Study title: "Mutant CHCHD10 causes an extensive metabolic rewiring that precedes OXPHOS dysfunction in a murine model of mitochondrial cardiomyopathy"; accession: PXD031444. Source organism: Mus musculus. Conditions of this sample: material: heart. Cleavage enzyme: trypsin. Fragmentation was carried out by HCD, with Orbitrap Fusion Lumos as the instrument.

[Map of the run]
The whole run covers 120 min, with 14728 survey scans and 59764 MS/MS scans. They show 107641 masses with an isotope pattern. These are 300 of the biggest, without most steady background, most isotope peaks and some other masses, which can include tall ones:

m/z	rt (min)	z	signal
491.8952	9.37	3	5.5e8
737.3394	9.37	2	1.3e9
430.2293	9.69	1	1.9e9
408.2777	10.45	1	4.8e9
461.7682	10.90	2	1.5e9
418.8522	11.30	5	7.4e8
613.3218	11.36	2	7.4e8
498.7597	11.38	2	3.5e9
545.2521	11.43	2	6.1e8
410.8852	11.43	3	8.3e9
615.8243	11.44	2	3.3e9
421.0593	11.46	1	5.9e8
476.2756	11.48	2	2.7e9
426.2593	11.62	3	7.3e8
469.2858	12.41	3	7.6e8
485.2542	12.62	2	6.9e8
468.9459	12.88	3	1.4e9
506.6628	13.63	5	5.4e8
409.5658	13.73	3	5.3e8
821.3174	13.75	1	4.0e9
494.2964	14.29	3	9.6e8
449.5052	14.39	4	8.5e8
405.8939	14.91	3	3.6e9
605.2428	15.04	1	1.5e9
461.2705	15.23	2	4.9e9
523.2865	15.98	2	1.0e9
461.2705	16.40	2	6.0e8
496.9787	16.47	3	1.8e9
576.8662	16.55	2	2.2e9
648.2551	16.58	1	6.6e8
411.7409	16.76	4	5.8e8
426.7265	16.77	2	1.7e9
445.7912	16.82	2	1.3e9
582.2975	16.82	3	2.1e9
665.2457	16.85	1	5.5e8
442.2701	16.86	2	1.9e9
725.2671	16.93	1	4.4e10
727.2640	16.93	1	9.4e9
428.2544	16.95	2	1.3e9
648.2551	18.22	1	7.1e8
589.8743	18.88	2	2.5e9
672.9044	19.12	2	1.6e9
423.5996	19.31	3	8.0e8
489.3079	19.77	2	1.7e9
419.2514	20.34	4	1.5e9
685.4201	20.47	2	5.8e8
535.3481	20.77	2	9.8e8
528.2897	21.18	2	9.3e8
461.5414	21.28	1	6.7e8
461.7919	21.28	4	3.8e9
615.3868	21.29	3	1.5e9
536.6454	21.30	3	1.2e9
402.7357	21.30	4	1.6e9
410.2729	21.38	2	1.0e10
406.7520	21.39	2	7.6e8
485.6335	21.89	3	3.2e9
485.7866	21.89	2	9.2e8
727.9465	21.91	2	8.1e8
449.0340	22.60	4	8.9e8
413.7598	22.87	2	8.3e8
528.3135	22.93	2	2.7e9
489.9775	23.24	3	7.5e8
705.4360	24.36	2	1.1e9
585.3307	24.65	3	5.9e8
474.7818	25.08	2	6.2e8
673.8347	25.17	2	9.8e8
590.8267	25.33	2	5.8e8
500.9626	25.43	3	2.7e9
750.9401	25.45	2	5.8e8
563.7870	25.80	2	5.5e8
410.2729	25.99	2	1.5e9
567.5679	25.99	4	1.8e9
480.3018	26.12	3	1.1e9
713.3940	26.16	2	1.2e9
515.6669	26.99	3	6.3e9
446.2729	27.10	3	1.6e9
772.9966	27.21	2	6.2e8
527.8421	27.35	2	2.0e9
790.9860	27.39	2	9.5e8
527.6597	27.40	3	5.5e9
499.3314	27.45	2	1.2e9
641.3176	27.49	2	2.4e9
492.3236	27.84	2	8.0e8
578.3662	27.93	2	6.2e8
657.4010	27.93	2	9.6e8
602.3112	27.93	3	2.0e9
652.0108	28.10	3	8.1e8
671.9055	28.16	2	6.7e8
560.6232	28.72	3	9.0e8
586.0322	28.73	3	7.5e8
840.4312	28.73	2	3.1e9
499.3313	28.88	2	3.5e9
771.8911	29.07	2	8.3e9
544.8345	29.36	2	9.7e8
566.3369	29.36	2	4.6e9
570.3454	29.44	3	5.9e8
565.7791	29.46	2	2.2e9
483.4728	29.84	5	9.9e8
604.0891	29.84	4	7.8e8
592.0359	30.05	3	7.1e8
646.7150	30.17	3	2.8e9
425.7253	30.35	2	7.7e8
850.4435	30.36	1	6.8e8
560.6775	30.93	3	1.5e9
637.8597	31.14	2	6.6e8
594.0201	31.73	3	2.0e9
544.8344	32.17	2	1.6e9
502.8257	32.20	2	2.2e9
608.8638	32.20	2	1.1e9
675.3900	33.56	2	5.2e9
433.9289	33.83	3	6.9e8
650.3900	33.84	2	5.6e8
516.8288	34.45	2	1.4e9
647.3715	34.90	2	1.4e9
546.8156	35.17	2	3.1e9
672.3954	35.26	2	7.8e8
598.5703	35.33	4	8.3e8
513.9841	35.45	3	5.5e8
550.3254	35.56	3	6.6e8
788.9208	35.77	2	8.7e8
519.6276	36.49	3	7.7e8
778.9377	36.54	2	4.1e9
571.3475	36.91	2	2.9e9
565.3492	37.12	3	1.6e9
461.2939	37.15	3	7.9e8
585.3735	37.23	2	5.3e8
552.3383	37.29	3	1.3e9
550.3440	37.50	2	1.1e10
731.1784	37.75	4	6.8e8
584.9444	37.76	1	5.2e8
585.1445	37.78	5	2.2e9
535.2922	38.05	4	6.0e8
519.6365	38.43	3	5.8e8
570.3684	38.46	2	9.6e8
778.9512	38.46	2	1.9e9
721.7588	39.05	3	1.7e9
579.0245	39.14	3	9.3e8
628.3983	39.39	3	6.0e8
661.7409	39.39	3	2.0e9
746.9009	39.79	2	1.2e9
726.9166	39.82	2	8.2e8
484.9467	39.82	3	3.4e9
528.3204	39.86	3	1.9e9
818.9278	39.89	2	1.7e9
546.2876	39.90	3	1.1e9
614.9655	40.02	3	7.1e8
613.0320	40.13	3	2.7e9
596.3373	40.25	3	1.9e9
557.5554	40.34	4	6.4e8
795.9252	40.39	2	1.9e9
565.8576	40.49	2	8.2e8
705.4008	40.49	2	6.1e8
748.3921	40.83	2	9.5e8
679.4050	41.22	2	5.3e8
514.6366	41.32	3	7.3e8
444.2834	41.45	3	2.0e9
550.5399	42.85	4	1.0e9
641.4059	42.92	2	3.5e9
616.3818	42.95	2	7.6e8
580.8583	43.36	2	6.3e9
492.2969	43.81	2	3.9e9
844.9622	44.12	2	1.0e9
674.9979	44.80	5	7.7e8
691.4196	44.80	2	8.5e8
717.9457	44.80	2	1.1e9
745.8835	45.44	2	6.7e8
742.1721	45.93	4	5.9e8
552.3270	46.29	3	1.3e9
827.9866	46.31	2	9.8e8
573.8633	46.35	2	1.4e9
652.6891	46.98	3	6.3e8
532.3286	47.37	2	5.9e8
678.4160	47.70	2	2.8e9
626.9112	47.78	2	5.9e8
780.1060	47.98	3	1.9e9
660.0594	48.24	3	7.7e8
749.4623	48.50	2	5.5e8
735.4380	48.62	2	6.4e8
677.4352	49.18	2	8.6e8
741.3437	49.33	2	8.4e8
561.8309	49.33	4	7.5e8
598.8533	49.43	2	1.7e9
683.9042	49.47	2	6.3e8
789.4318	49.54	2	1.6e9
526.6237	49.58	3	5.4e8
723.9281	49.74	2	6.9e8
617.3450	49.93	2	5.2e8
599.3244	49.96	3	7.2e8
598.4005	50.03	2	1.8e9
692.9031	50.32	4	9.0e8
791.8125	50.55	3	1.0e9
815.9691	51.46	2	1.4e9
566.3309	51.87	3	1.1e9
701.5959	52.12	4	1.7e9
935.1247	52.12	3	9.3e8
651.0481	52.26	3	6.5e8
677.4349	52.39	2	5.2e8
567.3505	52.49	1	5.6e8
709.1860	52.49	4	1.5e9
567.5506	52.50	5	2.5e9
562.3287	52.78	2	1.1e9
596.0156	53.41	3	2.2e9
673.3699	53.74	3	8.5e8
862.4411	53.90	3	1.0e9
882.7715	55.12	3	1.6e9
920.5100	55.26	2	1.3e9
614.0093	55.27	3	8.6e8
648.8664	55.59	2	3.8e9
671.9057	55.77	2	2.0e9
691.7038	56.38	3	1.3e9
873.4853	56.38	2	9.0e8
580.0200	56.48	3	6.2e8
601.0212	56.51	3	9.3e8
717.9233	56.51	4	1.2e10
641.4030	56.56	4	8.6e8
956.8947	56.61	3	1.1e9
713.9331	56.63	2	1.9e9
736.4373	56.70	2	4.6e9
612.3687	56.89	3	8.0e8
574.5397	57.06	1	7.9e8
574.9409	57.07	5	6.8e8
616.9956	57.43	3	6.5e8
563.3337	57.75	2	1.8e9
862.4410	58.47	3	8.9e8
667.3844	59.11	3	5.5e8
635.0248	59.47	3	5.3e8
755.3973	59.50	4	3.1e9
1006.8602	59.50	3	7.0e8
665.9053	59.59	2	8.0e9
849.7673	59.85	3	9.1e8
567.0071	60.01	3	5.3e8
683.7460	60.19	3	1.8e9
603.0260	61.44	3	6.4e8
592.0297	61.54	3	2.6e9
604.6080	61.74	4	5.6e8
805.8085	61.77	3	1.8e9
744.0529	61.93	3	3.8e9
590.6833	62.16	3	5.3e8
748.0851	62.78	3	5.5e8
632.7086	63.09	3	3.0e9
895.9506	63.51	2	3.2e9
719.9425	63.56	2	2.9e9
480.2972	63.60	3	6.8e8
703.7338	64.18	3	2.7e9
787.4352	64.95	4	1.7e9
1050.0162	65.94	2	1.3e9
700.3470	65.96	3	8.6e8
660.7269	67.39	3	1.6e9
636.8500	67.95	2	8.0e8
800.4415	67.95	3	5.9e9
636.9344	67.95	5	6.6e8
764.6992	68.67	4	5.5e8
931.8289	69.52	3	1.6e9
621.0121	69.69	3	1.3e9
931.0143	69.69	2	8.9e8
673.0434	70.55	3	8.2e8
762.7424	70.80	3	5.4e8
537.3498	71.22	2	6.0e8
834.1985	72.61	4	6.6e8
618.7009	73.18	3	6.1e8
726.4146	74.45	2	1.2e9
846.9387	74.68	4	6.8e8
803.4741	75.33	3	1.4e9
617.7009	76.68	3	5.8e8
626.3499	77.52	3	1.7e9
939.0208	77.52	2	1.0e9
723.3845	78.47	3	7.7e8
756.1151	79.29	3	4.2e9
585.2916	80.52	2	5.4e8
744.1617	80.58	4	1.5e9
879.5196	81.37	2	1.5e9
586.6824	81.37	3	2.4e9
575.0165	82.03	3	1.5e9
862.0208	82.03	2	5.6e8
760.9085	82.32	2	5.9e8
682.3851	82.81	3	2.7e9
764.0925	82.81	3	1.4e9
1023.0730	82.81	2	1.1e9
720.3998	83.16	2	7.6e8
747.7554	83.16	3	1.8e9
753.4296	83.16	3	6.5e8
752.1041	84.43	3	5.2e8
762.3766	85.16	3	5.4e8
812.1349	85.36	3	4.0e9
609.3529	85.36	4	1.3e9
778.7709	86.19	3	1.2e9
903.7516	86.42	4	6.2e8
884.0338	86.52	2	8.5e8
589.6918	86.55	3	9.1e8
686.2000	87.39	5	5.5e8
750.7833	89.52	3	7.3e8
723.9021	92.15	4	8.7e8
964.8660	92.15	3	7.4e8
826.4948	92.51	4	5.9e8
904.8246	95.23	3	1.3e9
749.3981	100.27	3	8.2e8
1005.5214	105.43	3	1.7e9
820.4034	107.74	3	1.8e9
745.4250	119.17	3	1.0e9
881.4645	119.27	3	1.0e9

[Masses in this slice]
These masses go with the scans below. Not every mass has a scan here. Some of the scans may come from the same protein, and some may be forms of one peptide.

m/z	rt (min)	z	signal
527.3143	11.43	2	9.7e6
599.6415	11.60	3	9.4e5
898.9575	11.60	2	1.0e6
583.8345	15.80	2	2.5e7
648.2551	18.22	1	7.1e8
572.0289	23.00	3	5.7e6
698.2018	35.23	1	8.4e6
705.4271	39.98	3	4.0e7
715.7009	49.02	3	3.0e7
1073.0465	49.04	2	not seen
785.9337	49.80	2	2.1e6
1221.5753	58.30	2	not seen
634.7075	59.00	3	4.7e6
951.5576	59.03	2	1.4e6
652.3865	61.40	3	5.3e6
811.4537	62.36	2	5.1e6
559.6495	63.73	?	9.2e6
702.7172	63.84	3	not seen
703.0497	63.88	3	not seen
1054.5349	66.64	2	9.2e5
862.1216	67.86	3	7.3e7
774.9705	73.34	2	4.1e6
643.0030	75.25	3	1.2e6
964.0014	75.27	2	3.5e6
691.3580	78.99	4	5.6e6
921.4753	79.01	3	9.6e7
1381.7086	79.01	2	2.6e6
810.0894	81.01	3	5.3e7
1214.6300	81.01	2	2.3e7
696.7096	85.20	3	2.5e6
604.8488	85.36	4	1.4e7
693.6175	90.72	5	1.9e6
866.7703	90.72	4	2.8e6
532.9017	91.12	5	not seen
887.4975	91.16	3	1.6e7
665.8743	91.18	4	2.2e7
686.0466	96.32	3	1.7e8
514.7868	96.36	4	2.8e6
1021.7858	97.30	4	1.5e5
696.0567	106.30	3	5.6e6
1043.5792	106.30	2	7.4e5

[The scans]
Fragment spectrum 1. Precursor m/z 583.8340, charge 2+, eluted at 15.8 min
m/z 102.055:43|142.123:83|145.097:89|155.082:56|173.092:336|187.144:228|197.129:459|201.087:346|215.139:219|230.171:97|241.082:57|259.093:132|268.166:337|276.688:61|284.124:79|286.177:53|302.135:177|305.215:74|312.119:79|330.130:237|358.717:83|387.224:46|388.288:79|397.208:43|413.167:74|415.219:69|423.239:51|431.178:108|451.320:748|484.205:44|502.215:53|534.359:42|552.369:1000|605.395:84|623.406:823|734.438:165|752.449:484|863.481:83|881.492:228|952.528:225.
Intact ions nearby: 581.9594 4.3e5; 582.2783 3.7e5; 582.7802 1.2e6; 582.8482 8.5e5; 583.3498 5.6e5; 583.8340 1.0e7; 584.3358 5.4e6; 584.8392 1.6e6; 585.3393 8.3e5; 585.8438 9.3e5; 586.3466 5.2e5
Assigned peaks: y1+ (451.320); y2+ (552.369); y3+ (623.406); y4+ (752.449); y5+ (881.492); y6+ (952.528); b2+ (215.139); b3+ (286.177); b4+ (415.219); y2-H2O+ (534.359); y3-H2O+ (605.395); y4-H2O+ (734.438); y5-H2O+ (863.481); b2-H2O+ (197.129); b3-H2O+ (268.166); b4-H2O+ (397.208); a2+ (187.144); a4+ (387.224); int TA-CO (145.097); int TA-H2O (155.082); int TA (173.092); int AE (201.087); int EE-H2O (241.082); int EE (259.093); int TAE-H2O (284.124); int TAE (302.135); int AEE-H2O (312.119); int AEE (330.130); int TAEE (431.178); immonium E (102.055); tag ion (305.215)
Best hit: ITAEEATK(+304.21)
Match probability: 99%

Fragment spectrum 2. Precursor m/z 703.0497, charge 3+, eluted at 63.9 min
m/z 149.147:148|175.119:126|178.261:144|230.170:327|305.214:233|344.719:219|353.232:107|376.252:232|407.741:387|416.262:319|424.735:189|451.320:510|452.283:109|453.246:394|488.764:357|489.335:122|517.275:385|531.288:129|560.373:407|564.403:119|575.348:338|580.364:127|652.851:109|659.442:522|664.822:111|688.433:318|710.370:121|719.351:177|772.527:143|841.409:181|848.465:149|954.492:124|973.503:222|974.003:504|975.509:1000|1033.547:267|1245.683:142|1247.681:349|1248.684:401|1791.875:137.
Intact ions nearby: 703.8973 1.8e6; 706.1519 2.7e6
Assigned peaks: y1+ (175.119); y4+ (416.262); y5+ (531.288); y7+ (719.351); b1+ (376.252); b2+ (489.335); b3+ (560.373); b4+ (659.442); b5+ (772.527); tag ion (305.214)
Best hit: (+304.21)-AIAVLTSGGDAQGMN(+0.98)AAVR
Match probability: 85%

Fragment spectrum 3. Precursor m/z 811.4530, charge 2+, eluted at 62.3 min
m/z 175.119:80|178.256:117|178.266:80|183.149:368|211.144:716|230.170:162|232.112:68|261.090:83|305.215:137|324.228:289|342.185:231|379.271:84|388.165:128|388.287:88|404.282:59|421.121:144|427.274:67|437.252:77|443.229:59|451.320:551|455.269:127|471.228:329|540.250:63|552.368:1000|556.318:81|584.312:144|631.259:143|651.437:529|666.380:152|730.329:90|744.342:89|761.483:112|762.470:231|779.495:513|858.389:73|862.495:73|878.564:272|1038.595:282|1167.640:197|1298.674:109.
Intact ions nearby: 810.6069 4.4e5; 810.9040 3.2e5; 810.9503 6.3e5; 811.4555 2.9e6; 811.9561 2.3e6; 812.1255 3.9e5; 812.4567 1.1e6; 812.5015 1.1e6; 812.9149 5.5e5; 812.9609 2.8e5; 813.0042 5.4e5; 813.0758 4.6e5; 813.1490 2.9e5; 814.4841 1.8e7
Assigned peaks: y1+ (451.320); y2+ (552.368); y3+ (651.437); y4+ (779.495); y5+ (878.564); y6+ (1038.595); y7+ (1167.640); y8+ (1298.674); b2+ (211.144); b3+ (324.228); b4+ (455.269); b5+ (584.312); b6+ (744.342); y4-H2O+ (761.483); y4-NH3+ (762.470); a2+ (183.149); a4+ (427.274); a5+ (556.318); int ME (261.090); int PLM (342.185); int C(+57.02)VQ (388.165); int MEC(+57.02) (421.121); int PLME (471.228); int PLMEC(+57.02) (631.259); int PLMEC(+57.02)V (730.329); tag ion (305.215)
Best hit: LPLMEC(+57.02)VQVTK(+304.21)
Match probability: 99%

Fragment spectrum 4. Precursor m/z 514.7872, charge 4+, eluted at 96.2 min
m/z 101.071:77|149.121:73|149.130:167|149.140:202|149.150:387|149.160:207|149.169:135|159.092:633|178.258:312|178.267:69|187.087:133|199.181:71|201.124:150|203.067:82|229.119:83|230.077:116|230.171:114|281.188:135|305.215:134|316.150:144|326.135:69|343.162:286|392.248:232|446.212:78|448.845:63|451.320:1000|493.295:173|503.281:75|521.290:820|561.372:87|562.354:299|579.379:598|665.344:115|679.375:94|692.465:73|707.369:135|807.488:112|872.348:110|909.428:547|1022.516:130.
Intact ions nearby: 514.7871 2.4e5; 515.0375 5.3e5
Assigned peaks: y1+ (451.320); y2+ (579.379); y3+ (692.465); y4+ (807.488); b1+ (392.248); b2+ (521.290); b3+ (707.369); b5+ (909.428); b6+ (1022.516); y2-H2O+ (561.372); y2-NH3+ (562.354); b2-H2O+ (503.281); a2+ (493.295); a3+ (679.375); int DL-CO (201.124); int SD (203.067); int DL (229.119); int ND (230.077); int SDL (316.150); int LND (343.162); immonium Q (101.071); immonium W (159.092); tag ion (305.215)
Best hit: (+304.21)-SEWSDLLNDLQK(+304.21)
Match probability: 99%

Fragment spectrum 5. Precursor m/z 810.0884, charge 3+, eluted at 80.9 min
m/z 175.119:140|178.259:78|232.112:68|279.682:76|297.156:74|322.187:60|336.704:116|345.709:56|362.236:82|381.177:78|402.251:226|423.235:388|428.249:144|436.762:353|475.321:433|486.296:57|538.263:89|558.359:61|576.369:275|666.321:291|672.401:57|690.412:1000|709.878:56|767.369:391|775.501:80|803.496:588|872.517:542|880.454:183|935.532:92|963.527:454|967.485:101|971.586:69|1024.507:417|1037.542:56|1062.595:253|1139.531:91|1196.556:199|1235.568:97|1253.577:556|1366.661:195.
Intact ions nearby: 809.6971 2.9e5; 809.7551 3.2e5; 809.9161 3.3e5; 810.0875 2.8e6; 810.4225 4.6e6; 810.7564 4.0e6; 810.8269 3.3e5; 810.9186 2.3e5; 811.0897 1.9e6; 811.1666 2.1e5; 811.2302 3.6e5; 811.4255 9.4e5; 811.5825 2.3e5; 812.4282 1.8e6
Assigned peaks: y1+ (175.119); y2+ (322.187); y3+ (423.235); y4+ (538.263); y6+ (666.321); y7+ (767.369); y8+ (880.454); y9+ (967.485); y10+ (1024.507); y11+ (1139.531); y12+ (1196.556); y13+ (1253.577); y14+ (1366.661); b1+ (362.236); b2+ (475.321); b3+ (576.369); b4+ (690.412); b5+ (803.496); b6+ (963.527); b7+ (1062.595); y13-H2O+ (1235.568); b3-H2O+ (558.359); b4-H2O+ (672.401); a5+ (775.501); a6+ (935.532)
Best hit: (+304.21)-GITNLC(+57.02)VIGGDGSLTGADTFR
Match probability: 99%

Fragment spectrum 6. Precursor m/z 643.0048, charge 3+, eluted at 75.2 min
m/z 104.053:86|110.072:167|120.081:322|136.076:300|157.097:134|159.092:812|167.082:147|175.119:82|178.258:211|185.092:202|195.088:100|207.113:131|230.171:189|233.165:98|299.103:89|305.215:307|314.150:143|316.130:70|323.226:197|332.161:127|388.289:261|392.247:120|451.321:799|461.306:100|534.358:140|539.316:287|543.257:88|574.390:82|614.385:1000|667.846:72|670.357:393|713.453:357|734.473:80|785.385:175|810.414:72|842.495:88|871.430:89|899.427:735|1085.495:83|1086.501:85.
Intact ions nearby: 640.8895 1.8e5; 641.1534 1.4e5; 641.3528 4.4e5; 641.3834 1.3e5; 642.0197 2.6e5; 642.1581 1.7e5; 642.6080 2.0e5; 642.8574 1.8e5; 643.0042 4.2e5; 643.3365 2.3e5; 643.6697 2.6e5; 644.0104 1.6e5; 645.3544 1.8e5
Assigned peaks: y1+ (451.321); y2+ (614.385); y3+ (713.453); y4+ (842.495); b1+ (392.247); b2+ (539.316); b3+ (670.357); b4+ (785.385); b5+ (899.427); a5+ (871.430); int WE (316.130); immonium M (104.053); immonium F (120.081); immonium Y (136.076); immonium W (159.092); tag ion (305.215)
Best hit: (+304.21)-SFMN(+0.98)NWEVYK(+304.21)
Match probability: 95%

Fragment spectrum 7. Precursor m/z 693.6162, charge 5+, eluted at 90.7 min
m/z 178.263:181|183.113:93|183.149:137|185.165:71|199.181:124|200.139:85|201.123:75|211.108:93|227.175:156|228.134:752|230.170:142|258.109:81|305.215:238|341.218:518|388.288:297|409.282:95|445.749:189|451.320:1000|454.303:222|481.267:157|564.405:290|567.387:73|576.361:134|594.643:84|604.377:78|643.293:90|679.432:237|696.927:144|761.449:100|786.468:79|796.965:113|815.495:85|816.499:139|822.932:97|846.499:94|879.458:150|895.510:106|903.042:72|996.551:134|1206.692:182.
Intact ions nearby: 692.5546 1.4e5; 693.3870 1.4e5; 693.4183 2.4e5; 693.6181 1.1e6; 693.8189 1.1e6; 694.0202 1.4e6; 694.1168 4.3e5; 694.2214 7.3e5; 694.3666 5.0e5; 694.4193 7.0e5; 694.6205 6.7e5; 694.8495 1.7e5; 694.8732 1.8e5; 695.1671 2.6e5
Assigned peaks: y1+ (451.320); y2+ (564.405); y3+ (679.432); y5+ (895.510); y6+ (996.551); y8+ (1206.692); y13+++ (786.468); b2+ (228.134); b3+ (341.218); b4+ (454.303); b5+ (567.387); b2-NH3+ (211.108); a2+ (200.139); int II-CO (199.181); int II (227.175); int AEG (258.109); int K(+304.21)NG (604.377); int PITSED (643.293); tag ion (305.215)
Best hit: LNIIIVAEGAIDK(+304.21)NGK(+304.21)PITSEDIK(+304.21)
Match probability: 90%

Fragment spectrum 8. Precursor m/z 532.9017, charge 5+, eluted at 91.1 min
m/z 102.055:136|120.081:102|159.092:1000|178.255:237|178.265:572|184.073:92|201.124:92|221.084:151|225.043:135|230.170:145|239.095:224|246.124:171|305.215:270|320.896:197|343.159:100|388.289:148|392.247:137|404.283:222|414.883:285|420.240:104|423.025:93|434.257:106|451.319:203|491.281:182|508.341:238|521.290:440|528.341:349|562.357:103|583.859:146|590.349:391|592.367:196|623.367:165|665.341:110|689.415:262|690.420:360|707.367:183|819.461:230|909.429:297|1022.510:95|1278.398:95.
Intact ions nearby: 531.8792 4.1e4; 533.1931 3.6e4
Against scan 4, the neutral mass is about 604.35 Da heavier. The peaks in common include scan 4's b1+, b2+, b3+, b5+, b6+ and y1+.
Assigned peaks: y1+ (451.319); y2+ (508.341); y3+ (623.367); y4++ (528.341); y5++ (592.367); b1+ (392.247); b2+ (521.290); b3+ (707.367); b5+ (909.429); b6+ (1022.510); y5-NH3++ (583.859); int LND (343.159); immonium E (102.055); immonium W (159.092); tag ion (305.215)
Best hit: (+304.21)-SEWSDLLNDLQK(+304.21)DGK(+304.21)
Match probability: 99%

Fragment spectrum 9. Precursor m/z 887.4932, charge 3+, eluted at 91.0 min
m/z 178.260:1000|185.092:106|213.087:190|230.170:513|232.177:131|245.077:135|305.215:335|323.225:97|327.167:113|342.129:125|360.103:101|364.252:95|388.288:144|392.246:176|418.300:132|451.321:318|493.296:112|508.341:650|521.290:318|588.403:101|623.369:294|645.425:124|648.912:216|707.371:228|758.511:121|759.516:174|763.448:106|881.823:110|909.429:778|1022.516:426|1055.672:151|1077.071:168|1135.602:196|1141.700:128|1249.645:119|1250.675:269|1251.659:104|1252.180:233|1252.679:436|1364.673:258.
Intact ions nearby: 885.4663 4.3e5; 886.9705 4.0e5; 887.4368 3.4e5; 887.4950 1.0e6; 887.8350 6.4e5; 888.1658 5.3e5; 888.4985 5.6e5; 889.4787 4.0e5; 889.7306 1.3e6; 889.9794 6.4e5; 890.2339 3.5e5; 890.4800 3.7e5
Same neutral mass as scan 8, in a different charge state and at about the same time. The peaks in common include scan 8's b1+, b2+, b3+, b5+, b6+, y1+, y2+ and y3+.
Assigned peaks: y1+ (451.321); y2+ (508.341); y3+ (623.369); y4+ (1055.672); y6++ (648.912); y8++ (763.448); b1+ (392.246); b2+ (521.290); b3+ (707.371); b5+ (909.429); b6+ (1022.516); b7+ (1135.602); b8+ (1249.645); b9+ (1364.673); b13++ (1077.071); a1+ (364.252); a2+ (493.296); precursor-NH3+++ (881.823); tag ion (305.215)
Best hit: (+304.21)-SEWSDLLNDLQK(+304.21)DGK(+304.21)
Match probability: 99%

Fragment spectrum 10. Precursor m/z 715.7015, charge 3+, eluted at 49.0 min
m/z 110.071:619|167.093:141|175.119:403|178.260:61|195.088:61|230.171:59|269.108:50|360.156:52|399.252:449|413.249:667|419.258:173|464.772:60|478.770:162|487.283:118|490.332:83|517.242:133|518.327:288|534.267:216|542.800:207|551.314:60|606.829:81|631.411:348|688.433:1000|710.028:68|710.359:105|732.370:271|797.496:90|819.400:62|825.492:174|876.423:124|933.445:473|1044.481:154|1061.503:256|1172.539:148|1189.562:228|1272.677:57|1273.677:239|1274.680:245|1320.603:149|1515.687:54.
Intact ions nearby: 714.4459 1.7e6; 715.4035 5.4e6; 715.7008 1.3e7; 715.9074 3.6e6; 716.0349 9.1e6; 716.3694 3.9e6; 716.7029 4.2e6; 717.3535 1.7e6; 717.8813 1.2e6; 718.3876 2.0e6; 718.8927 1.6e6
Assigned peaks: y1+ (175.119); y4+ (534.267); y6+ (732.370); y7+ (819.400); y8+ (876.423); y9+ (933.445); y10+ (1061.503); y11+ (1189.562); y12+ (1320.603); b1+ (419.258); b2+ (518.327); b3+ (631.411); b4+ (688.433); b5+ (825.492); b5++ (413.249); b6++ (478.770); b7++ (542.800); b8++ (606.829); y4-NH3+ (517.242); y10-NH3+ (1044.481); y11-NH3+ (1172.539); a2+ (490.332); a5+ (797.496); precursor-NH3+++ (710.028); int GH-CO (167.093); int GH (195.088); int HM (269.108); int PFD (360.156); immonium H (110.071); precursor-NH3+++ isotope (710.359)
Best hit: (+304.21)-NVLGHMQQGGSPTPFDR
Match probability: 99%

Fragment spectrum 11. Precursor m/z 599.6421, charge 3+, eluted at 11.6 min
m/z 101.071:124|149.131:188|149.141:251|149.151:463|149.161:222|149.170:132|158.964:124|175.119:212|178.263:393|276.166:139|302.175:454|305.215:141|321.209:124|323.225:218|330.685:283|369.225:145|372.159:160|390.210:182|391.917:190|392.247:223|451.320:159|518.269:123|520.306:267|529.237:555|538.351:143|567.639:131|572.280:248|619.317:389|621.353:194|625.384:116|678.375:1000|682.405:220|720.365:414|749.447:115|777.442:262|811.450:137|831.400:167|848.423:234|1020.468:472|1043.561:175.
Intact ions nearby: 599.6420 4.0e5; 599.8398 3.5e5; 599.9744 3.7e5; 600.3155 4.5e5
Assigned peaks: y1+ (175.119); y2+ (276.166); y3+ (390.210); y4+ (518.269); y5+ (619.317); y6+ (720.365); y7+ (848.423); y9+ (1020.468); b1+ (392.247); b2+ (520.306); b3+ (621.353); b4+ (678.375); b5+ (777.442); y7-NH3+ (831.400); a5+ (749.447); immonium Q (101.071); tag ion (305.215)
Best hit: (+304.21)-SQTGVGDQTTQNTR
Match probability: 99%

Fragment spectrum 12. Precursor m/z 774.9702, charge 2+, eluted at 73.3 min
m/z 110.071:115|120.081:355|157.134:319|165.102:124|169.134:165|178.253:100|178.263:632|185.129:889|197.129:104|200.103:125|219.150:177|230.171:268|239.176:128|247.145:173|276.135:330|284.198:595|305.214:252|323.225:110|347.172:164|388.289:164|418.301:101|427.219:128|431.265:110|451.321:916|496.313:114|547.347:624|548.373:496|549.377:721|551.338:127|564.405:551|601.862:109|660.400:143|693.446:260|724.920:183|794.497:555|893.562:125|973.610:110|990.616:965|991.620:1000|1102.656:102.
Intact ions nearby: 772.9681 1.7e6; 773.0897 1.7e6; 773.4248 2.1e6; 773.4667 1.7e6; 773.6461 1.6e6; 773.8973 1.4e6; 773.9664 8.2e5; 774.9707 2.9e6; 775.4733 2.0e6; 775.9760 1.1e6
Assigned peaks: y1+ (451.321); y2+ (564.405); y3+ (693.446); y4+ (794.497); y5+ (893.562); y6+ (990.616); b2+ (185.129); b3+ (284.198); b4+ (431.265); a2+ (157.134); int PV-CO (169.134); int PV (197.129); int VF-CO (219.150); int VF (247.145); int FQ (276.135); int PVTE (427.219); immonium F (120.081); tag ion (305.214); y6+ isotope (991.620)
Best hit: ALVFQPVTELK(+304.21)
Match probability: 99%

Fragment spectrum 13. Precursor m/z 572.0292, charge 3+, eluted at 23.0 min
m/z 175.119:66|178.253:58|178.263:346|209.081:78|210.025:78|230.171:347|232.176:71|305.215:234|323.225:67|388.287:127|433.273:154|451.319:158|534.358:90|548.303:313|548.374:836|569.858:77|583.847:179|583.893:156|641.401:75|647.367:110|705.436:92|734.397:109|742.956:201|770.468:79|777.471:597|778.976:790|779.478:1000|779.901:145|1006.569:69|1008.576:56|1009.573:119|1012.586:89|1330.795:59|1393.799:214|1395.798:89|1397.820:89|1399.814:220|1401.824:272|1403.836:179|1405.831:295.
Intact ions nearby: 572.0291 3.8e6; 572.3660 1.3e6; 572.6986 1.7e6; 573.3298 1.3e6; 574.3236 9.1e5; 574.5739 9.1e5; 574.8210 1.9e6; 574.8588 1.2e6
Assigned peaks: y1+ (451.319); y2+ (548.374); y4++ (534.358); y5++ (583.893); y6++ (641.401); b1+ (433.273); b2+ (548.303); b3+ (647.367); b4+ (734.397); b5++ (583.847); tag ion (305.215)
Best hit: (+304.21)-QDVSK(+304.21)PK(+304.21)
Match probability: 99%

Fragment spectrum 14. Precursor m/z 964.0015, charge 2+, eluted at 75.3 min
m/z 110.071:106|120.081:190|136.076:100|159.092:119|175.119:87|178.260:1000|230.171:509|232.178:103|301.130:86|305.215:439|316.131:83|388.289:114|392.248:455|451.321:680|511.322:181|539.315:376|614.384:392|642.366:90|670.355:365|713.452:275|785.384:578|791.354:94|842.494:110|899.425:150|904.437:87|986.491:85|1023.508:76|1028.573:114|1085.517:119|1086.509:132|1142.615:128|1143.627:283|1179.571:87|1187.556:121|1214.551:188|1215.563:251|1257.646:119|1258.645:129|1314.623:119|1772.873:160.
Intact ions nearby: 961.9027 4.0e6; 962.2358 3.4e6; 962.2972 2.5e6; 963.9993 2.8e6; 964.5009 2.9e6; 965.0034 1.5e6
The same neutral mass as scan 6, in a different charge state and at about the same time. The peaks in common include that scan's b2+, b3+, b4+, b5+, y1+, y2+, y3+ and y4+.
Assigned peaks: y1+ (451.321); y2+ (614.384); y3+ (713.452); y4+ (842.494); y5+ (1028.573); y6+ (1142.615); y7+ (1257.646); b1+ (392.248); b2+ (539.315); b3+ (670.355); b4+ (785.384); b5+ (899.425); b7+ (1214.551); a2+ (511.322); a3+ (642.366); int NW (301.130); int WE (316.131); immonium F (120.081); immonium Y (136.076); immonium W (159.092); tag ion (305.215); b7+ isotope (1215.563); y7+ isotope (1258.645)
Best hit: (+304.21)-SFMN(+0.98)NWEVYK(+304.21)
Match probability: 99%

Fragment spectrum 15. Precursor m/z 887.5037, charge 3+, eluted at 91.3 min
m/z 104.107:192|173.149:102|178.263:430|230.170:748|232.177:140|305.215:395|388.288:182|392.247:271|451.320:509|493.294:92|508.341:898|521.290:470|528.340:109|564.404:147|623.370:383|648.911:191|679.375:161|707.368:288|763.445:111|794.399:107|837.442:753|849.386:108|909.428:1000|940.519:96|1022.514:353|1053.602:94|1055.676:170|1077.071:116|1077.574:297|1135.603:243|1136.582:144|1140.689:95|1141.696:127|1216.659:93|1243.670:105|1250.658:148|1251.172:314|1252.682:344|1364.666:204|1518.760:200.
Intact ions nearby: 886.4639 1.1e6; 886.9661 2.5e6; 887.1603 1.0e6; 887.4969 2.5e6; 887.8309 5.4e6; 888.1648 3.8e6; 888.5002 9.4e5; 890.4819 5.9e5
Same neutral mass as scan 8, in a different charge state and at about the same time. Shared peaks include that scan's b2+, b3+, b5+, b6+, y1+, y2+, y3+ and y4++.
Assigned peaks: y1+ (451.320); y2+ (508.341); y3+ (623.370); y4+ (1055.676); y4++ (528.340); y6++ (648.911); y8++ (763.445); b1+ (392.247); b2+ (521.290); b3+ (707.368); b4+ (794.399); b5+ (909.428); b6+ (1022.514); b7+ (1135.603); b9+ (1364.666); b13++ (1077.071); a2+ (493.294); a3+ (679.375); tag ion (305.215)
Best hit: (+304.21)-SEWSDLLNDLQK(+304.21)DGK(+304.21)
Match probability: 90%

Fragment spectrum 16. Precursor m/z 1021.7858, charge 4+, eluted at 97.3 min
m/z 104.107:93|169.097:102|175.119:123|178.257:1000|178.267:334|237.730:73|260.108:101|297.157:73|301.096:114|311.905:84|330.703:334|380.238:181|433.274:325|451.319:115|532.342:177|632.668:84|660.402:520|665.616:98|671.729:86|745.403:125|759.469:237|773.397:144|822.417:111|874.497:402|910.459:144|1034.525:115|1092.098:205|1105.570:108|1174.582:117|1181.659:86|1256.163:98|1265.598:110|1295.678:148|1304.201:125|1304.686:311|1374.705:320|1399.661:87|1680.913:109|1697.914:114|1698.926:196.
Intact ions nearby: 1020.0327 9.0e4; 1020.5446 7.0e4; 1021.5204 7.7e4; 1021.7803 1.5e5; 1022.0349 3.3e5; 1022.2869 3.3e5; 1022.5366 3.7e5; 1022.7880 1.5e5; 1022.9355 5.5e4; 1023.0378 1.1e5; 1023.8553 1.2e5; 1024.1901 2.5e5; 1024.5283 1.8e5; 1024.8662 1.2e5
Assigned peaks: y1+ (175.119); y7+ (822.417); y12+ (1374.705); y15+ (1697.914); y23++ (1304.201); b1+ (433.274); b2+ (532.342); b3+ (660.402); b4+ (759.469); b5+ (874.497); b6+ (1034.525); b7+ (1105.570); b8+ (1265.598); y15-NH3+ (1680.913); y23-NH3++ (1295.678); int PA (169.097); int C(+57.02)V (260.108); int PAQ (297.157); y15+ isotope (1698.926)
Best hit: (+304.21)-QVQVDC(+57.02)AC(+57.02)VLPAQEPHLHPLLPDLLNSAVFQDR
Match probability: 90%

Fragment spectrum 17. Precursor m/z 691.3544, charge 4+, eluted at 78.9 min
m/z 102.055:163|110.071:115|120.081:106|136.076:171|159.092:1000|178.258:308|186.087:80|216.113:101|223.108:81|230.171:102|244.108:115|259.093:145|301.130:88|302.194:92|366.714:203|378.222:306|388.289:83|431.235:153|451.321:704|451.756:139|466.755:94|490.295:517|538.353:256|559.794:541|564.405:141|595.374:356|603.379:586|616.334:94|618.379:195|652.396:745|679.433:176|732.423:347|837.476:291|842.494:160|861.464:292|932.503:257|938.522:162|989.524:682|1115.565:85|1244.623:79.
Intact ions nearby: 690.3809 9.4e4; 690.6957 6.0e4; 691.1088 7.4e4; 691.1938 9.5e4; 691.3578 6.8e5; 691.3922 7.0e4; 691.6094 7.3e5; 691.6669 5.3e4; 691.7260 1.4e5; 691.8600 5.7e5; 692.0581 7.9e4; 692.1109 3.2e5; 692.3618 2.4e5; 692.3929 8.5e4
Assigned peaks: y1+ (451.321); y2+ (538.353); y3+ (595.374); y4+ (652.396); y6+ (837.476); y7+ (938.522); b2+ (490.295); b3+ (603.379); b4+ (732.423); b5+ (861.464); b6+ (932.503); b7+ (989.524); b9-H2O+ (1244.623); int GQ (186.087); int GW-CO (216.113); int GW (244.108); int EE (259.093); int GGW (301.130); immonium E (102.055); immonium Y (136.076); immonium W (159.092)
Best hit: (+304.21)-GQIEEAGWSYVGGWTGQGGSK(+304.21)
Match probability: 99%

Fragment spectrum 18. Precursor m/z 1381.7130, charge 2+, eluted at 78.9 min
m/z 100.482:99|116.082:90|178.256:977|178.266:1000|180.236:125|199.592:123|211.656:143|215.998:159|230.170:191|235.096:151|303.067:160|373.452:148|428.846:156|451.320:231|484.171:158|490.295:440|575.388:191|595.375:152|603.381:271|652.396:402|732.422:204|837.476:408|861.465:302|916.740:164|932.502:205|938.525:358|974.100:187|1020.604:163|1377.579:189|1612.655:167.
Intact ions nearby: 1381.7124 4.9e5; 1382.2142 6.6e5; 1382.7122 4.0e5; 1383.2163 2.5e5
Same neutral mass as scan 17, at another charge and at about the same time. Shared peaks include scan 17's b4+, b5+, b6+, y1+, y3+, y4+, y6+ and y7+.
Assigned peaks: y1+ (451.320); y3+ (595.375); y4+ (652.396); y6+ (837.476); y7+ (938.525); b2+ (490.295); b3+ (603.381); b4+ (732.422); b5+ (861.465); b6+ (932.502); a3+ (575.388)
Best hit: (+304.21)-GQIEEAGWSYVGGWTGQGGSK(+304.21)
Match probability: 99%

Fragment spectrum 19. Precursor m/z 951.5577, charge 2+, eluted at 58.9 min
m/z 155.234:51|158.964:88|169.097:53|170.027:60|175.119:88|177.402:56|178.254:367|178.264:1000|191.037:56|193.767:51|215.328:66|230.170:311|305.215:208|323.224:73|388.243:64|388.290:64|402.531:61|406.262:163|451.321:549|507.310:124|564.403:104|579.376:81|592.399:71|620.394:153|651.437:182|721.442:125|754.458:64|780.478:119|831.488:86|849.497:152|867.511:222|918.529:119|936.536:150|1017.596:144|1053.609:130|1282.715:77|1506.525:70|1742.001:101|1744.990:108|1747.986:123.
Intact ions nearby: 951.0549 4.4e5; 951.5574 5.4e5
Assigned peaks: y1+ (451.321); y2+ (564.403); y3+ (651.437); y4+ (780.478); y5+ (867.511); y7+ (1053.609); y9+ (1282.715); b1+ (406.262); b2+ (507.310); b3+ (620.394); b4+ (721.442); b5+ (849.497); b6+ (936.536); b5-H2O+ (831.488); b6-H2O+ (918.529); b7-H2O+ (1017.596); a3+ (592.399); tag ion (305.215)
Best hit: (+304.21)-TTLTQSVSESLK(+304.21)
Match probability: 99%

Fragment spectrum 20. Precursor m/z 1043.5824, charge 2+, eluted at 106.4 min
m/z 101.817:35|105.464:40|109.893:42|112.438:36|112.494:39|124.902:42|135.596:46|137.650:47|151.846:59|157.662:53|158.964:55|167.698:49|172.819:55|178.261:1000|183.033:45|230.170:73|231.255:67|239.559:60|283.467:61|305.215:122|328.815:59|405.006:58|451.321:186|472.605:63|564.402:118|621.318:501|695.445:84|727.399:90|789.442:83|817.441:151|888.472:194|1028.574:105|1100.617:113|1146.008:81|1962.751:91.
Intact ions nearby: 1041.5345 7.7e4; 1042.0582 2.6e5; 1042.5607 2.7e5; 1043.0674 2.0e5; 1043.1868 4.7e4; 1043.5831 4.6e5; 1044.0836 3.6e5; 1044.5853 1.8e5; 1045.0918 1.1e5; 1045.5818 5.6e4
Assigned peaks: y1+ (451.321); y2+ (564.402); y3+ (695.445); y6+ (1028.574); b3+ (621.318); b5+ (817.441); b6+ (888.472); a5+ (789.442); tag ion (305.215)
Best hit: (+304.21)-SNDPVAVAFADMLK(+304.21)
Match probability: 99%

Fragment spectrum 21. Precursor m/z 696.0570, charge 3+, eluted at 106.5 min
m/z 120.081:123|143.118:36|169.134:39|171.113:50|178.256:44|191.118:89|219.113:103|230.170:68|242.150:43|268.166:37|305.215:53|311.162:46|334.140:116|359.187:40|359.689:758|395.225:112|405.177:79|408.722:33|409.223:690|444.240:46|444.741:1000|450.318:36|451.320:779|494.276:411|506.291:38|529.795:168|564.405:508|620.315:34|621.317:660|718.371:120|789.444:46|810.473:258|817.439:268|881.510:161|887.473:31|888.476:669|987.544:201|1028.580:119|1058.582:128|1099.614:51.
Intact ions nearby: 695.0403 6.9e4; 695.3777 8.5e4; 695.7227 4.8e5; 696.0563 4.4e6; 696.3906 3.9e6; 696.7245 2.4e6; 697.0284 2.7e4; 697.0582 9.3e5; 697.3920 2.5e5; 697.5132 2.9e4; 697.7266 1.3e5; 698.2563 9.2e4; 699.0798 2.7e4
Same neutral mass as scan 20, at another charge and at about the same time. The peaks in common include scan 20's b3+, b5+, b6+, y1+, y2+ and y6+.
Assigned peaks: y1+ (451.320); y2+ (564.405); y4+ (810.473); y5+ (881.510); y6+ (1028.580); y7+ (1099.614); b2+ (506.291); b3+ (621.317); b4+ (718.371); b5+ (817.439); b6+ (888.476); b7+ (987.544); b8+ (1058.582); a5+ (789.444); int VA-CO (143.118); int VA (171.113); int AF-CO (191.118); int AF (219.113); int AVA (242.150); int PVA (268.166); int FAD (334.140); int AFAD (405.177); immonium F (120.081); tag ion (305.215)
Best hit: (+304.21)-SNDPVAVAFADMLK(+304.21)
Match probability: 99%

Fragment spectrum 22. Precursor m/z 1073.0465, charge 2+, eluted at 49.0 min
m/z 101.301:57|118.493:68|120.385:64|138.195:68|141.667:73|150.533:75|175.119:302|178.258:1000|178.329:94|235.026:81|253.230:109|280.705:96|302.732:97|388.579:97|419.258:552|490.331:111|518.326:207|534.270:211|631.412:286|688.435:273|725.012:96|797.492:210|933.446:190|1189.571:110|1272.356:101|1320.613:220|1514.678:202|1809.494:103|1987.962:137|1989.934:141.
Same neutral mass as scan 10, at another charge and at about the same time. Recurring here: that scan's b2+, b3+, b4+, y1+, y4+, y9+, y11+ and y12+.
Assigned peaks: y1+ (175.119); y4+ (534.270); y9+ (933.446); y11+ (1189.571); y12+ (1320.613); y14+ (1514.678); b1+ (419.258); b2+ (518.326); b3+ (631.412); b4+ (688.435); a2+ (490.331)
Best hit: (+304.21)-NVLGHMQQGGSPTPFDR
Match probability: 99%

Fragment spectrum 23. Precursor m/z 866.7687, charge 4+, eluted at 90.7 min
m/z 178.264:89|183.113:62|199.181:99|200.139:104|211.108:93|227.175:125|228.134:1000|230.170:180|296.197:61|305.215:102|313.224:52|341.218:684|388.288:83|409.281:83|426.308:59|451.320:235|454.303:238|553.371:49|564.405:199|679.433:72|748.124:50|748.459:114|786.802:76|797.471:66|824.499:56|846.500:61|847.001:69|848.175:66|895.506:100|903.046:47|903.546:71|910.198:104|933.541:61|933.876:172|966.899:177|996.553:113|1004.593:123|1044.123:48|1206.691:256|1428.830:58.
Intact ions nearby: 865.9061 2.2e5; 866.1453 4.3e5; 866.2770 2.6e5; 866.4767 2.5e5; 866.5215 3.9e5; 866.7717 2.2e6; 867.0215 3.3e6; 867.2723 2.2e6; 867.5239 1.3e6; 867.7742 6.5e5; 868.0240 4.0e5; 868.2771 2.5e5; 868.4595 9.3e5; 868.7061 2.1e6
Same neutral mass as scan 7, at another charge and at about the same time. Recurring here: scan 7's b3+, b4+, y1+, y2+, y3+, y5+, y6+ and y8+.
Assigned peaks: y1+ (451.320); y2+ (564.405); y3+ (679.433); y5+ (895.506); y6+ (996.553); y8+ (1206.691); y12+++ (748.124); y18+++ (933.541); b2+ (228.134); b3+ (341.218); b4+ (454.303); b2-NH3+ (211.108); a2+ (200.139); a3+ (313.224); a4+ (426.308); int II-CO (199.181); int II (227.175); tag ion (305.215); y12+++ isotope (748.459); y18+++ isotope (933.876)
Best hit: LNIIIVAEGAIDK(+304.21)NGK(+304.21)PITSEDIK(+304.21)
Match probability: 90%

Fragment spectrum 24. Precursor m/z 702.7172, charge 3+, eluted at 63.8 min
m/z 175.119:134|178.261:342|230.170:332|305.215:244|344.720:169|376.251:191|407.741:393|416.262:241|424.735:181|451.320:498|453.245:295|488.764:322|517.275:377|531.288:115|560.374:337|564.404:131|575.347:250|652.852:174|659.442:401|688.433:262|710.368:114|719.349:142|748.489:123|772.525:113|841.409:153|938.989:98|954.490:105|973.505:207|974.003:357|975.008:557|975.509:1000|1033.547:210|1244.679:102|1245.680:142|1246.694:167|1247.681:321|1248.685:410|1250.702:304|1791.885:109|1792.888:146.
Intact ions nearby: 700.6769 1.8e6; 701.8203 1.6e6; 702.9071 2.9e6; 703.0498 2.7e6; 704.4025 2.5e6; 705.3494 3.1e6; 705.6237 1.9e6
Compared with scan 2, the neutral mass is about 1.00 Da lighter. Shared peaks include scan 2's b1+, b3+, b4+, b5+, y1+ and y4+.
Assigned peaks: y1+ (175.119); y4+ (416.262); b1+ (376.251); b3+ (560.374); b4+ (659.442); b5+ (772.525); tag ion (305.215)
Best hit: (+304.21)-AIAVLTSGGDAQGMNAAVR
Match probability: 90%

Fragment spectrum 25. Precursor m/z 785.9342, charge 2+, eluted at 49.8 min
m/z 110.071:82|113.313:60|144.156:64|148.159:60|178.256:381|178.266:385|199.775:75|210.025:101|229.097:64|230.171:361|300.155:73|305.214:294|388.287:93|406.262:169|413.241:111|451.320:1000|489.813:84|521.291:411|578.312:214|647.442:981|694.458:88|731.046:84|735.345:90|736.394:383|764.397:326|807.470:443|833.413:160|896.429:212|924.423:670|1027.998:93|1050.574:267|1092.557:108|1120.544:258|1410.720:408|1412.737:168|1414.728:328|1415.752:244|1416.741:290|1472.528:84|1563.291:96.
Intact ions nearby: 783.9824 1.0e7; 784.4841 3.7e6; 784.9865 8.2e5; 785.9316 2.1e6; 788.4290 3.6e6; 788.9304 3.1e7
Assigned peaks: y1+ (451.320); y3+ (647.442); y4+ (807.470); y6+ (1050.574); b1+ (406.262); b2+ (521.291); b3+ (578.312); b4+ (764.397); b5+ (924.423); b7+ (1120.544); a4+ (736.394); a5+ (896.429); tag ion (305.214)
Best hit: (+304.21)-TDGWC(+57.02)PVK(+304.21)
Match probability: 99%

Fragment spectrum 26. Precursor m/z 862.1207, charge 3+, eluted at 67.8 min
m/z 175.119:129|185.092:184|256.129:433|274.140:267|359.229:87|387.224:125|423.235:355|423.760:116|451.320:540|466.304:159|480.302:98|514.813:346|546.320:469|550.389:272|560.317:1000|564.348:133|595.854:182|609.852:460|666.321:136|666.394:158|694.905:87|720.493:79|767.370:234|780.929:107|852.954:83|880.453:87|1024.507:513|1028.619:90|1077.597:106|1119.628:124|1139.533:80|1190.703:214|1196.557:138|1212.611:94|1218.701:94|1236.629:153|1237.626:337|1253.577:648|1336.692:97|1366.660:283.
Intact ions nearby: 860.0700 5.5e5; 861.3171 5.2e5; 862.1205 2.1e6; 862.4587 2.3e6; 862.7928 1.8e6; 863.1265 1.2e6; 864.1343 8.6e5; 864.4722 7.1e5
Against scan 5, this peptide measures about 156.10 Da heavier. Shared peaks include scan 5's y6+, y7+, y8+, y10+, y11+, y12+, y13+ and y14+. Moved by the same mass: that scan's b6+ to 1119.628 (b7+ here), b7+ to 1218.701 (b8+ here).
Assigned peaks: y1+ (175.119); y3+ (423.235); y6+ (666.321); y7+ (767.370); y8+ (880.453); y10+ (1024.507); y11+ (1139.533); y12+ (1196.557); y13+ (1253.577); y14+ (1366.660); b5++ (423.760); b6++ (480.302); b7+ (1119.628); b7++ (560.317); b8+ (1218.701); b8++ (609.852); b9++ (666.394); b10++ (694.905); b12++ (780.929); b14++ (852.954); a8+ (1190.703)
Best hit: (+304.21)-RGITNLC(+57.02)VIGGDGSLTGADTFR
Match probability: 99%

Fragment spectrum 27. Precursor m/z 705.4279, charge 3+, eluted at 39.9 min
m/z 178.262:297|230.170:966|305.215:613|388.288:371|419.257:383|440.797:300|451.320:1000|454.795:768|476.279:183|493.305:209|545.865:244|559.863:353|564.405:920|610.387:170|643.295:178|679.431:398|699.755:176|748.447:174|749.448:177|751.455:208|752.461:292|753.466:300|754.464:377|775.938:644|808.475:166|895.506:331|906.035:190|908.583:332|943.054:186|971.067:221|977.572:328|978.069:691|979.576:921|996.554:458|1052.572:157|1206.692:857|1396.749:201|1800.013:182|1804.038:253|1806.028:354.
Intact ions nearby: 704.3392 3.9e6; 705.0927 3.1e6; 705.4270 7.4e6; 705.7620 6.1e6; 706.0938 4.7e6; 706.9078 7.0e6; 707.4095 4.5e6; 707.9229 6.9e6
Against scan 7, the neutral mass is about 1349.78 Da lighter. The peaks in common include scan 7's y1+, y2+, y3+, y5+, y6+ and y8+.
Assigned peaks: y1+ (451.320); y2+ (564.405); y3+ (679.431); y4+ (808.475); y5+ (895.506); y6+ (996.554); y8+ (1206.692); b1+ (419.257); b2+ (476.279); b3+ (908.583); b3++ (454.795); b5++ (559.863); b6++ (610.387); b9++ (775.938); precursor-NH3+++ (699.755); int PITSED (643.295); tag ion (305.215)
Best hit: (+304.21)-NGK(+304.21)PITSEDIK(+304.21)
Match probability: 99%

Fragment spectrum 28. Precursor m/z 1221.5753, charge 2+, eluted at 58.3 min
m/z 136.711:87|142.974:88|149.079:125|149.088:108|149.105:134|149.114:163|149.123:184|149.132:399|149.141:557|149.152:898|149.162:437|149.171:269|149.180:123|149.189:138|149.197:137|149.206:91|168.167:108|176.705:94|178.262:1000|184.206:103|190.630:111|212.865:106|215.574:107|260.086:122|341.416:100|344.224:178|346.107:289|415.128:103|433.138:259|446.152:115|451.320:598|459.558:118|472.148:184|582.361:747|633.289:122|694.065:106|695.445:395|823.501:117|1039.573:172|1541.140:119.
Assigned peaks: y1+ (451.320); y2+ (582.361); y3+ (695.445); y4+ (823.501); y6+ (1039.573); b3+ (346.107); b4+ (433.138); b4-H2O+ (415.128); b5-H2O+ (472.148); int DGS (260.086)
Best hit: (+42.01)-MDGSGEQLGSGGPTSSEQIMK(+304.21)
Match probability: 90%

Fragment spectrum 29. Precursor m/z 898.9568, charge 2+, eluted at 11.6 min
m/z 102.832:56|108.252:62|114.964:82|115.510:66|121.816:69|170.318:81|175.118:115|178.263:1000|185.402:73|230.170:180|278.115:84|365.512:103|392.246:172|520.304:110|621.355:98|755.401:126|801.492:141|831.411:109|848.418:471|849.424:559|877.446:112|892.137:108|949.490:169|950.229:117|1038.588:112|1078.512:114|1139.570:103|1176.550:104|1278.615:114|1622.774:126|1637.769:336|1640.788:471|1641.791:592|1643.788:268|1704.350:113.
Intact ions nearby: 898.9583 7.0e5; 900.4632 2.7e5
The same neutral mass as scan 11, at another charge and at about the same time. Shared peaks include that scan's b1+, b2+, b3+, y1+ and y7+.
Assigned peaks: y1+ (175.118); y7+ (848.418); y11+ (1176.550); b1+ (392.246); b2+ (520.304); b3+ (621.355); b7+ (949.490); b13+ (1622.774)
Best hit: (+304.21)-SQTGVGDQTTQNTR
Match probability: 90%

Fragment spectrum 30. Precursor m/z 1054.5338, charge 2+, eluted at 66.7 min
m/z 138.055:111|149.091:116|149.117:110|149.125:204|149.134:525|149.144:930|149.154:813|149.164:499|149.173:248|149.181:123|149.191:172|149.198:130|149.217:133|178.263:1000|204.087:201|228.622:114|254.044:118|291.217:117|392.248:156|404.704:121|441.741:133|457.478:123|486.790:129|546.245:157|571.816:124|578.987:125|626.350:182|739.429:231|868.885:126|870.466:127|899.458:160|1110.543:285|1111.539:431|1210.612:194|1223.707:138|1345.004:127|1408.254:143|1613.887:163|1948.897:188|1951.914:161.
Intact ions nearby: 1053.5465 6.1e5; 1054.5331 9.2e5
Assigned peaks: y5+ (546.245); y11+ (1110.543); b1+ (392.248); b3+ (626.350); b4+ (739.429); b5+ (899.458)
Best hit: (+304.21)-SYALC(+57.02)VPLAPGEGC(+57.02)GPR
Match probability: 90%

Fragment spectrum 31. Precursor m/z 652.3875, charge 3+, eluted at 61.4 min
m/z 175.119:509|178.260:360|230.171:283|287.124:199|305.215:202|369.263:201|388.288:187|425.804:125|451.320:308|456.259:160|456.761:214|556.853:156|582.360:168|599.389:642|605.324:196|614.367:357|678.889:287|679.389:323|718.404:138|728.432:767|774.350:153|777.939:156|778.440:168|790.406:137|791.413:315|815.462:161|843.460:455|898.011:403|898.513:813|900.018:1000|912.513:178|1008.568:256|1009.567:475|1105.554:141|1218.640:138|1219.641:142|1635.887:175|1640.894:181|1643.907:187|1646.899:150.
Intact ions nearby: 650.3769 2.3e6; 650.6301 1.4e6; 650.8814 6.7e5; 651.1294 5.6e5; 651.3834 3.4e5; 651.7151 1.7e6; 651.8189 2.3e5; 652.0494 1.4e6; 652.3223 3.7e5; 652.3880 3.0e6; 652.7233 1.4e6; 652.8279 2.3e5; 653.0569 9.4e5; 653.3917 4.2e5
Assigned peaks: y1+ (175.119); y5+ (599.389); y6+ (728.432); y7+ (843.460); y9+ (1105.554); y10+ (1218.640); b1++ (369.263); b2++ (425.804); b4++ (556.853); b5++ (614.367); b6++ (678.889); b8++ (777.939); y5-NH3+ (582.360); b7-H2O++ (718.404); tag ion (305.215); b6++ isotope (679.389); b8++ isotope (778.440); y10+ isotope (1219.641)
Best hit: (+304.21)-K(+304.21)IFDDEPTIIR
Match probability: 99%

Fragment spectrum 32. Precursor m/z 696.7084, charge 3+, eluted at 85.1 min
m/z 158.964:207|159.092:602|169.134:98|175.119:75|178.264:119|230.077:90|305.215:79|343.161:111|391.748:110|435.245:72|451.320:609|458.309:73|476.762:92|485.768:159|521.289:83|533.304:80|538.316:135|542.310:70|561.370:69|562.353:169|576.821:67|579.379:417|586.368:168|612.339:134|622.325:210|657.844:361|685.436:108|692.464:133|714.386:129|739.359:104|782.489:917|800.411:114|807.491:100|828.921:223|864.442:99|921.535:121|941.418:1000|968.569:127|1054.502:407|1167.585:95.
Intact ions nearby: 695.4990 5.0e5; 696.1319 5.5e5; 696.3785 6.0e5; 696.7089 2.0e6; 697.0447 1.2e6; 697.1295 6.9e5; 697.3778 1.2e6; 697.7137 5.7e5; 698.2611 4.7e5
Relative to scan 4, the neutral mass is about 31.98 Da heavier. Recurring here: scan 4's b2+, y1+, y2+, y3+ and y4+. Shifted by that mass: that scan's b3+ to 739.359, b5+ to 941.418, b6+ to 1054.502.
Assigned peaks: y1+ (451.320); y2+ (579.379); y3+ (692.464); y4+ (807.491); y5+ (921.535); b2+ (521.289); b3+ (739.359); b5+ (941.418); b6+ (1054.502); b7+ (1167.585); y2-H2O+ (561.370); y2-NH3+ (562.353); int ND (230.077); int LND (343.161); immonium W (159.092); tag ion (305.215)
Best hit: (+304.21)-SEW(+31.99)SDLLNDLQK(+304.21)
Match probability: 90%

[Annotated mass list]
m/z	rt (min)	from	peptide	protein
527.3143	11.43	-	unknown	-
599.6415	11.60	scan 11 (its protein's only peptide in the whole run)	(+304.21)-SQTGVGDQTTQNTR	Exoc4 (rests on one peptide)
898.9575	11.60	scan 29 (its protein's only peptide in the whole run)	(+304.21)-SQTGVGDQTTQNTR	Exoc4 (rests on one peptide)
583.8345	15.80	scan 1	ITAEEATK(+304.21)	Pfkm (or a close relative)
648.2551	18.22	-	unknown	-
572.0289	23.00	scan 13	(+304.21)-QDVSK(+304.21)PK(+304.21)	Ldah
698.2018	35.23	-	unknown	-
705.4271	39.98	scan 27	(+304.21)-NGK(+304.21)PITSEDIK(+304.21)	Pfkm
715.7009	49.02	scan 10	(+304.21)-NVLGHMQQGGSPTPFDR	Pfkm
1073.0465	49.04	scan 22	(+304.21)-NVLGHMQQGGSPTPFDR	Pfkm
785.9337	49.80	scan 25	(+304.21)-TDGWC(+57.02)PVK(+304.21)	Ldah
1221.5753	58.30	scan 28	(+42.01)-MDGSGEQLGSGGPTSSEQIMK(+304.21)	Bax
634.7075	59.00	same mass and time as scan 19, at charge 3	(+304.21)-TTLTQSVSESLK(+304.21)	Cmpk2
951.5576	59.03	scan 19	(+304.21)-TTLTQSVSESLK(+304.21)	Cmpk2
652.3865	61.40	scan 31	(+304.21)-K(+304.21)IFDDEPTIIR	Cmpk2
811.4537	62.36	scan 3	LPLMEC(+57.02)VQVTK(+304.21)	Pfkm (or a close relative)
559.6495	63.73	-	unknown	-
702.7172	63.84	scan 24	(+304.21)-AIAVLTSGGDAQGMNAAVR	Pfkm
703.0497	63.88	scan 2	(+304.21)-AIAVLTSGGDAQGMN(+0.98)AAVR	Pfkm
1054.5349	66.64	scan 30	(+304.21)-SYALC(+57.02)VPLAPGEGC(+57.02)GPR	Cmpk2
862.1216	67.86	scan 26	(+304.21)-RGITNLC(+57.02)VIGGDGSLTGADTFR	Pfkm
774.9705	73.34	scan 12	ALVFQPVTELK(+304.21)	Pfkm
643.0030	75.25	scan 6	(+304.21)-SFMN(+0.98)NWEVYK(+304.21)	Pfkm
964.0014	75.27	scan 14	(+304.21)-SFMN(+0.98)NWEVYK(+304.21)	Pfkm
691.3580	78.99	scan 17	(+304.21)-GQIEEAGWSYVGGWTGQGGSK(+304.21)	Pfkm
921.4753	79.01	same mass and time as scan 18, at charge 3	(+304.21)-GQIEEAGWSYVGGWTGQGGSK(+304.21)	Pfkm
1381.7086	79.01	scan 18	(+304.21)-GQIEEAGWSYVGGWTGQGGSK(+304.21)	Pfkm
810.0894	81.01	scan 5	(+304.21)-GITNLC(+57.02)VIGGDGSLTGADTFR	Pfkm
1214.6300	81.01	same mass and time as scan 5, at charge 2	(+304.21)-GITNLC(+57.02)VIGGDGSLTGADTFR	Pfkm
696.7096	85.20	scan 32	(+304.21)-SEW(+31.99)SDLLNDLQK(+304.21)	Pfkm
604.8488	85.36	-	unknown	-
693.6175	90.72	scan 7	LNIIIVAEGAIDK(+304.21)NGK(+304.21)PITSEDIK(+304.21)	Pfkm
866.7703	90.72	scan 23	LNIIIVAEGAIDK(+304.21)NGK(+304.21)PITSEDIK(+304.21)	Pfkm
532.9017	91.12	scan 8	(+304.21)-SEWSDLLNDLQK(+304.21)DGK(+304.21)	Pfkm
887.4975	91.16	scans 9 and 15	(+304.21)-SEWSDLLNDLQK(+304.21)DGK(+304.21)	Pfkm
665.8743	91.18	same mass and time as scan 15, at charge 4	(+304.21)-SEWSDLLNDLQK(+304.21)DGK(+304.21)	Pfkm
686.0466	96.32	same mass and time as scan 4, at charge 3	(+304.21)-SEWSDLLNDLQK(+304.21)	Pfkm
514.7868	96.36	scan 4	(+304.21)-SEWSDLLNDLQK(+304.21)	Pfkm
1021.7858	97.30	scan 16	(+304.21)-QVQVDC(+57.02)AC(+57.02)VLPAQEPHLHPLLPDLLNSAVFQDR	Cmpk2
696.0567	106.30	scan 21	(+304.21)-SNDPVAVAFADMLK(+304.21)	Tmod3
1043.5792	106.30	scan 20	(+304.21)-SNDPVAVAFADMLK(+304.21)	Tmod3

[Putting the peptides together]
- Scans 1, 2, 3, 4, 5, 6, 7, 8, 9, 10, 12, 14, 15, 17, 18, 22, 23, 24, 26, 27 and 32: 13 peptides of ATP-dependent 6-phosphofructokinase, muscle type (Pfkm, P47857). These scans cover residues 17-35, 108-152, 257-280, 346-356, 377-386, 446-466, 657-673 and 717-727 of its 780 residues. 2 of the peptides could also come from a close relative.
- Scans 13 and 25: 2 peptides of Lipid droplet-associated hydrolase (Ldah, Q8BVA5). These scans cover residues 38-44 and 271-278 of its 326 residues.
- Scans 16, 19, 30 and 31: 4 peptides of UMP-CMP kinase 2, mitochondrial (Cmpk2, Q3U5Q7). These scans cover residues 72-88, 184-216, 266-277 and 293-303 of its 447 residues.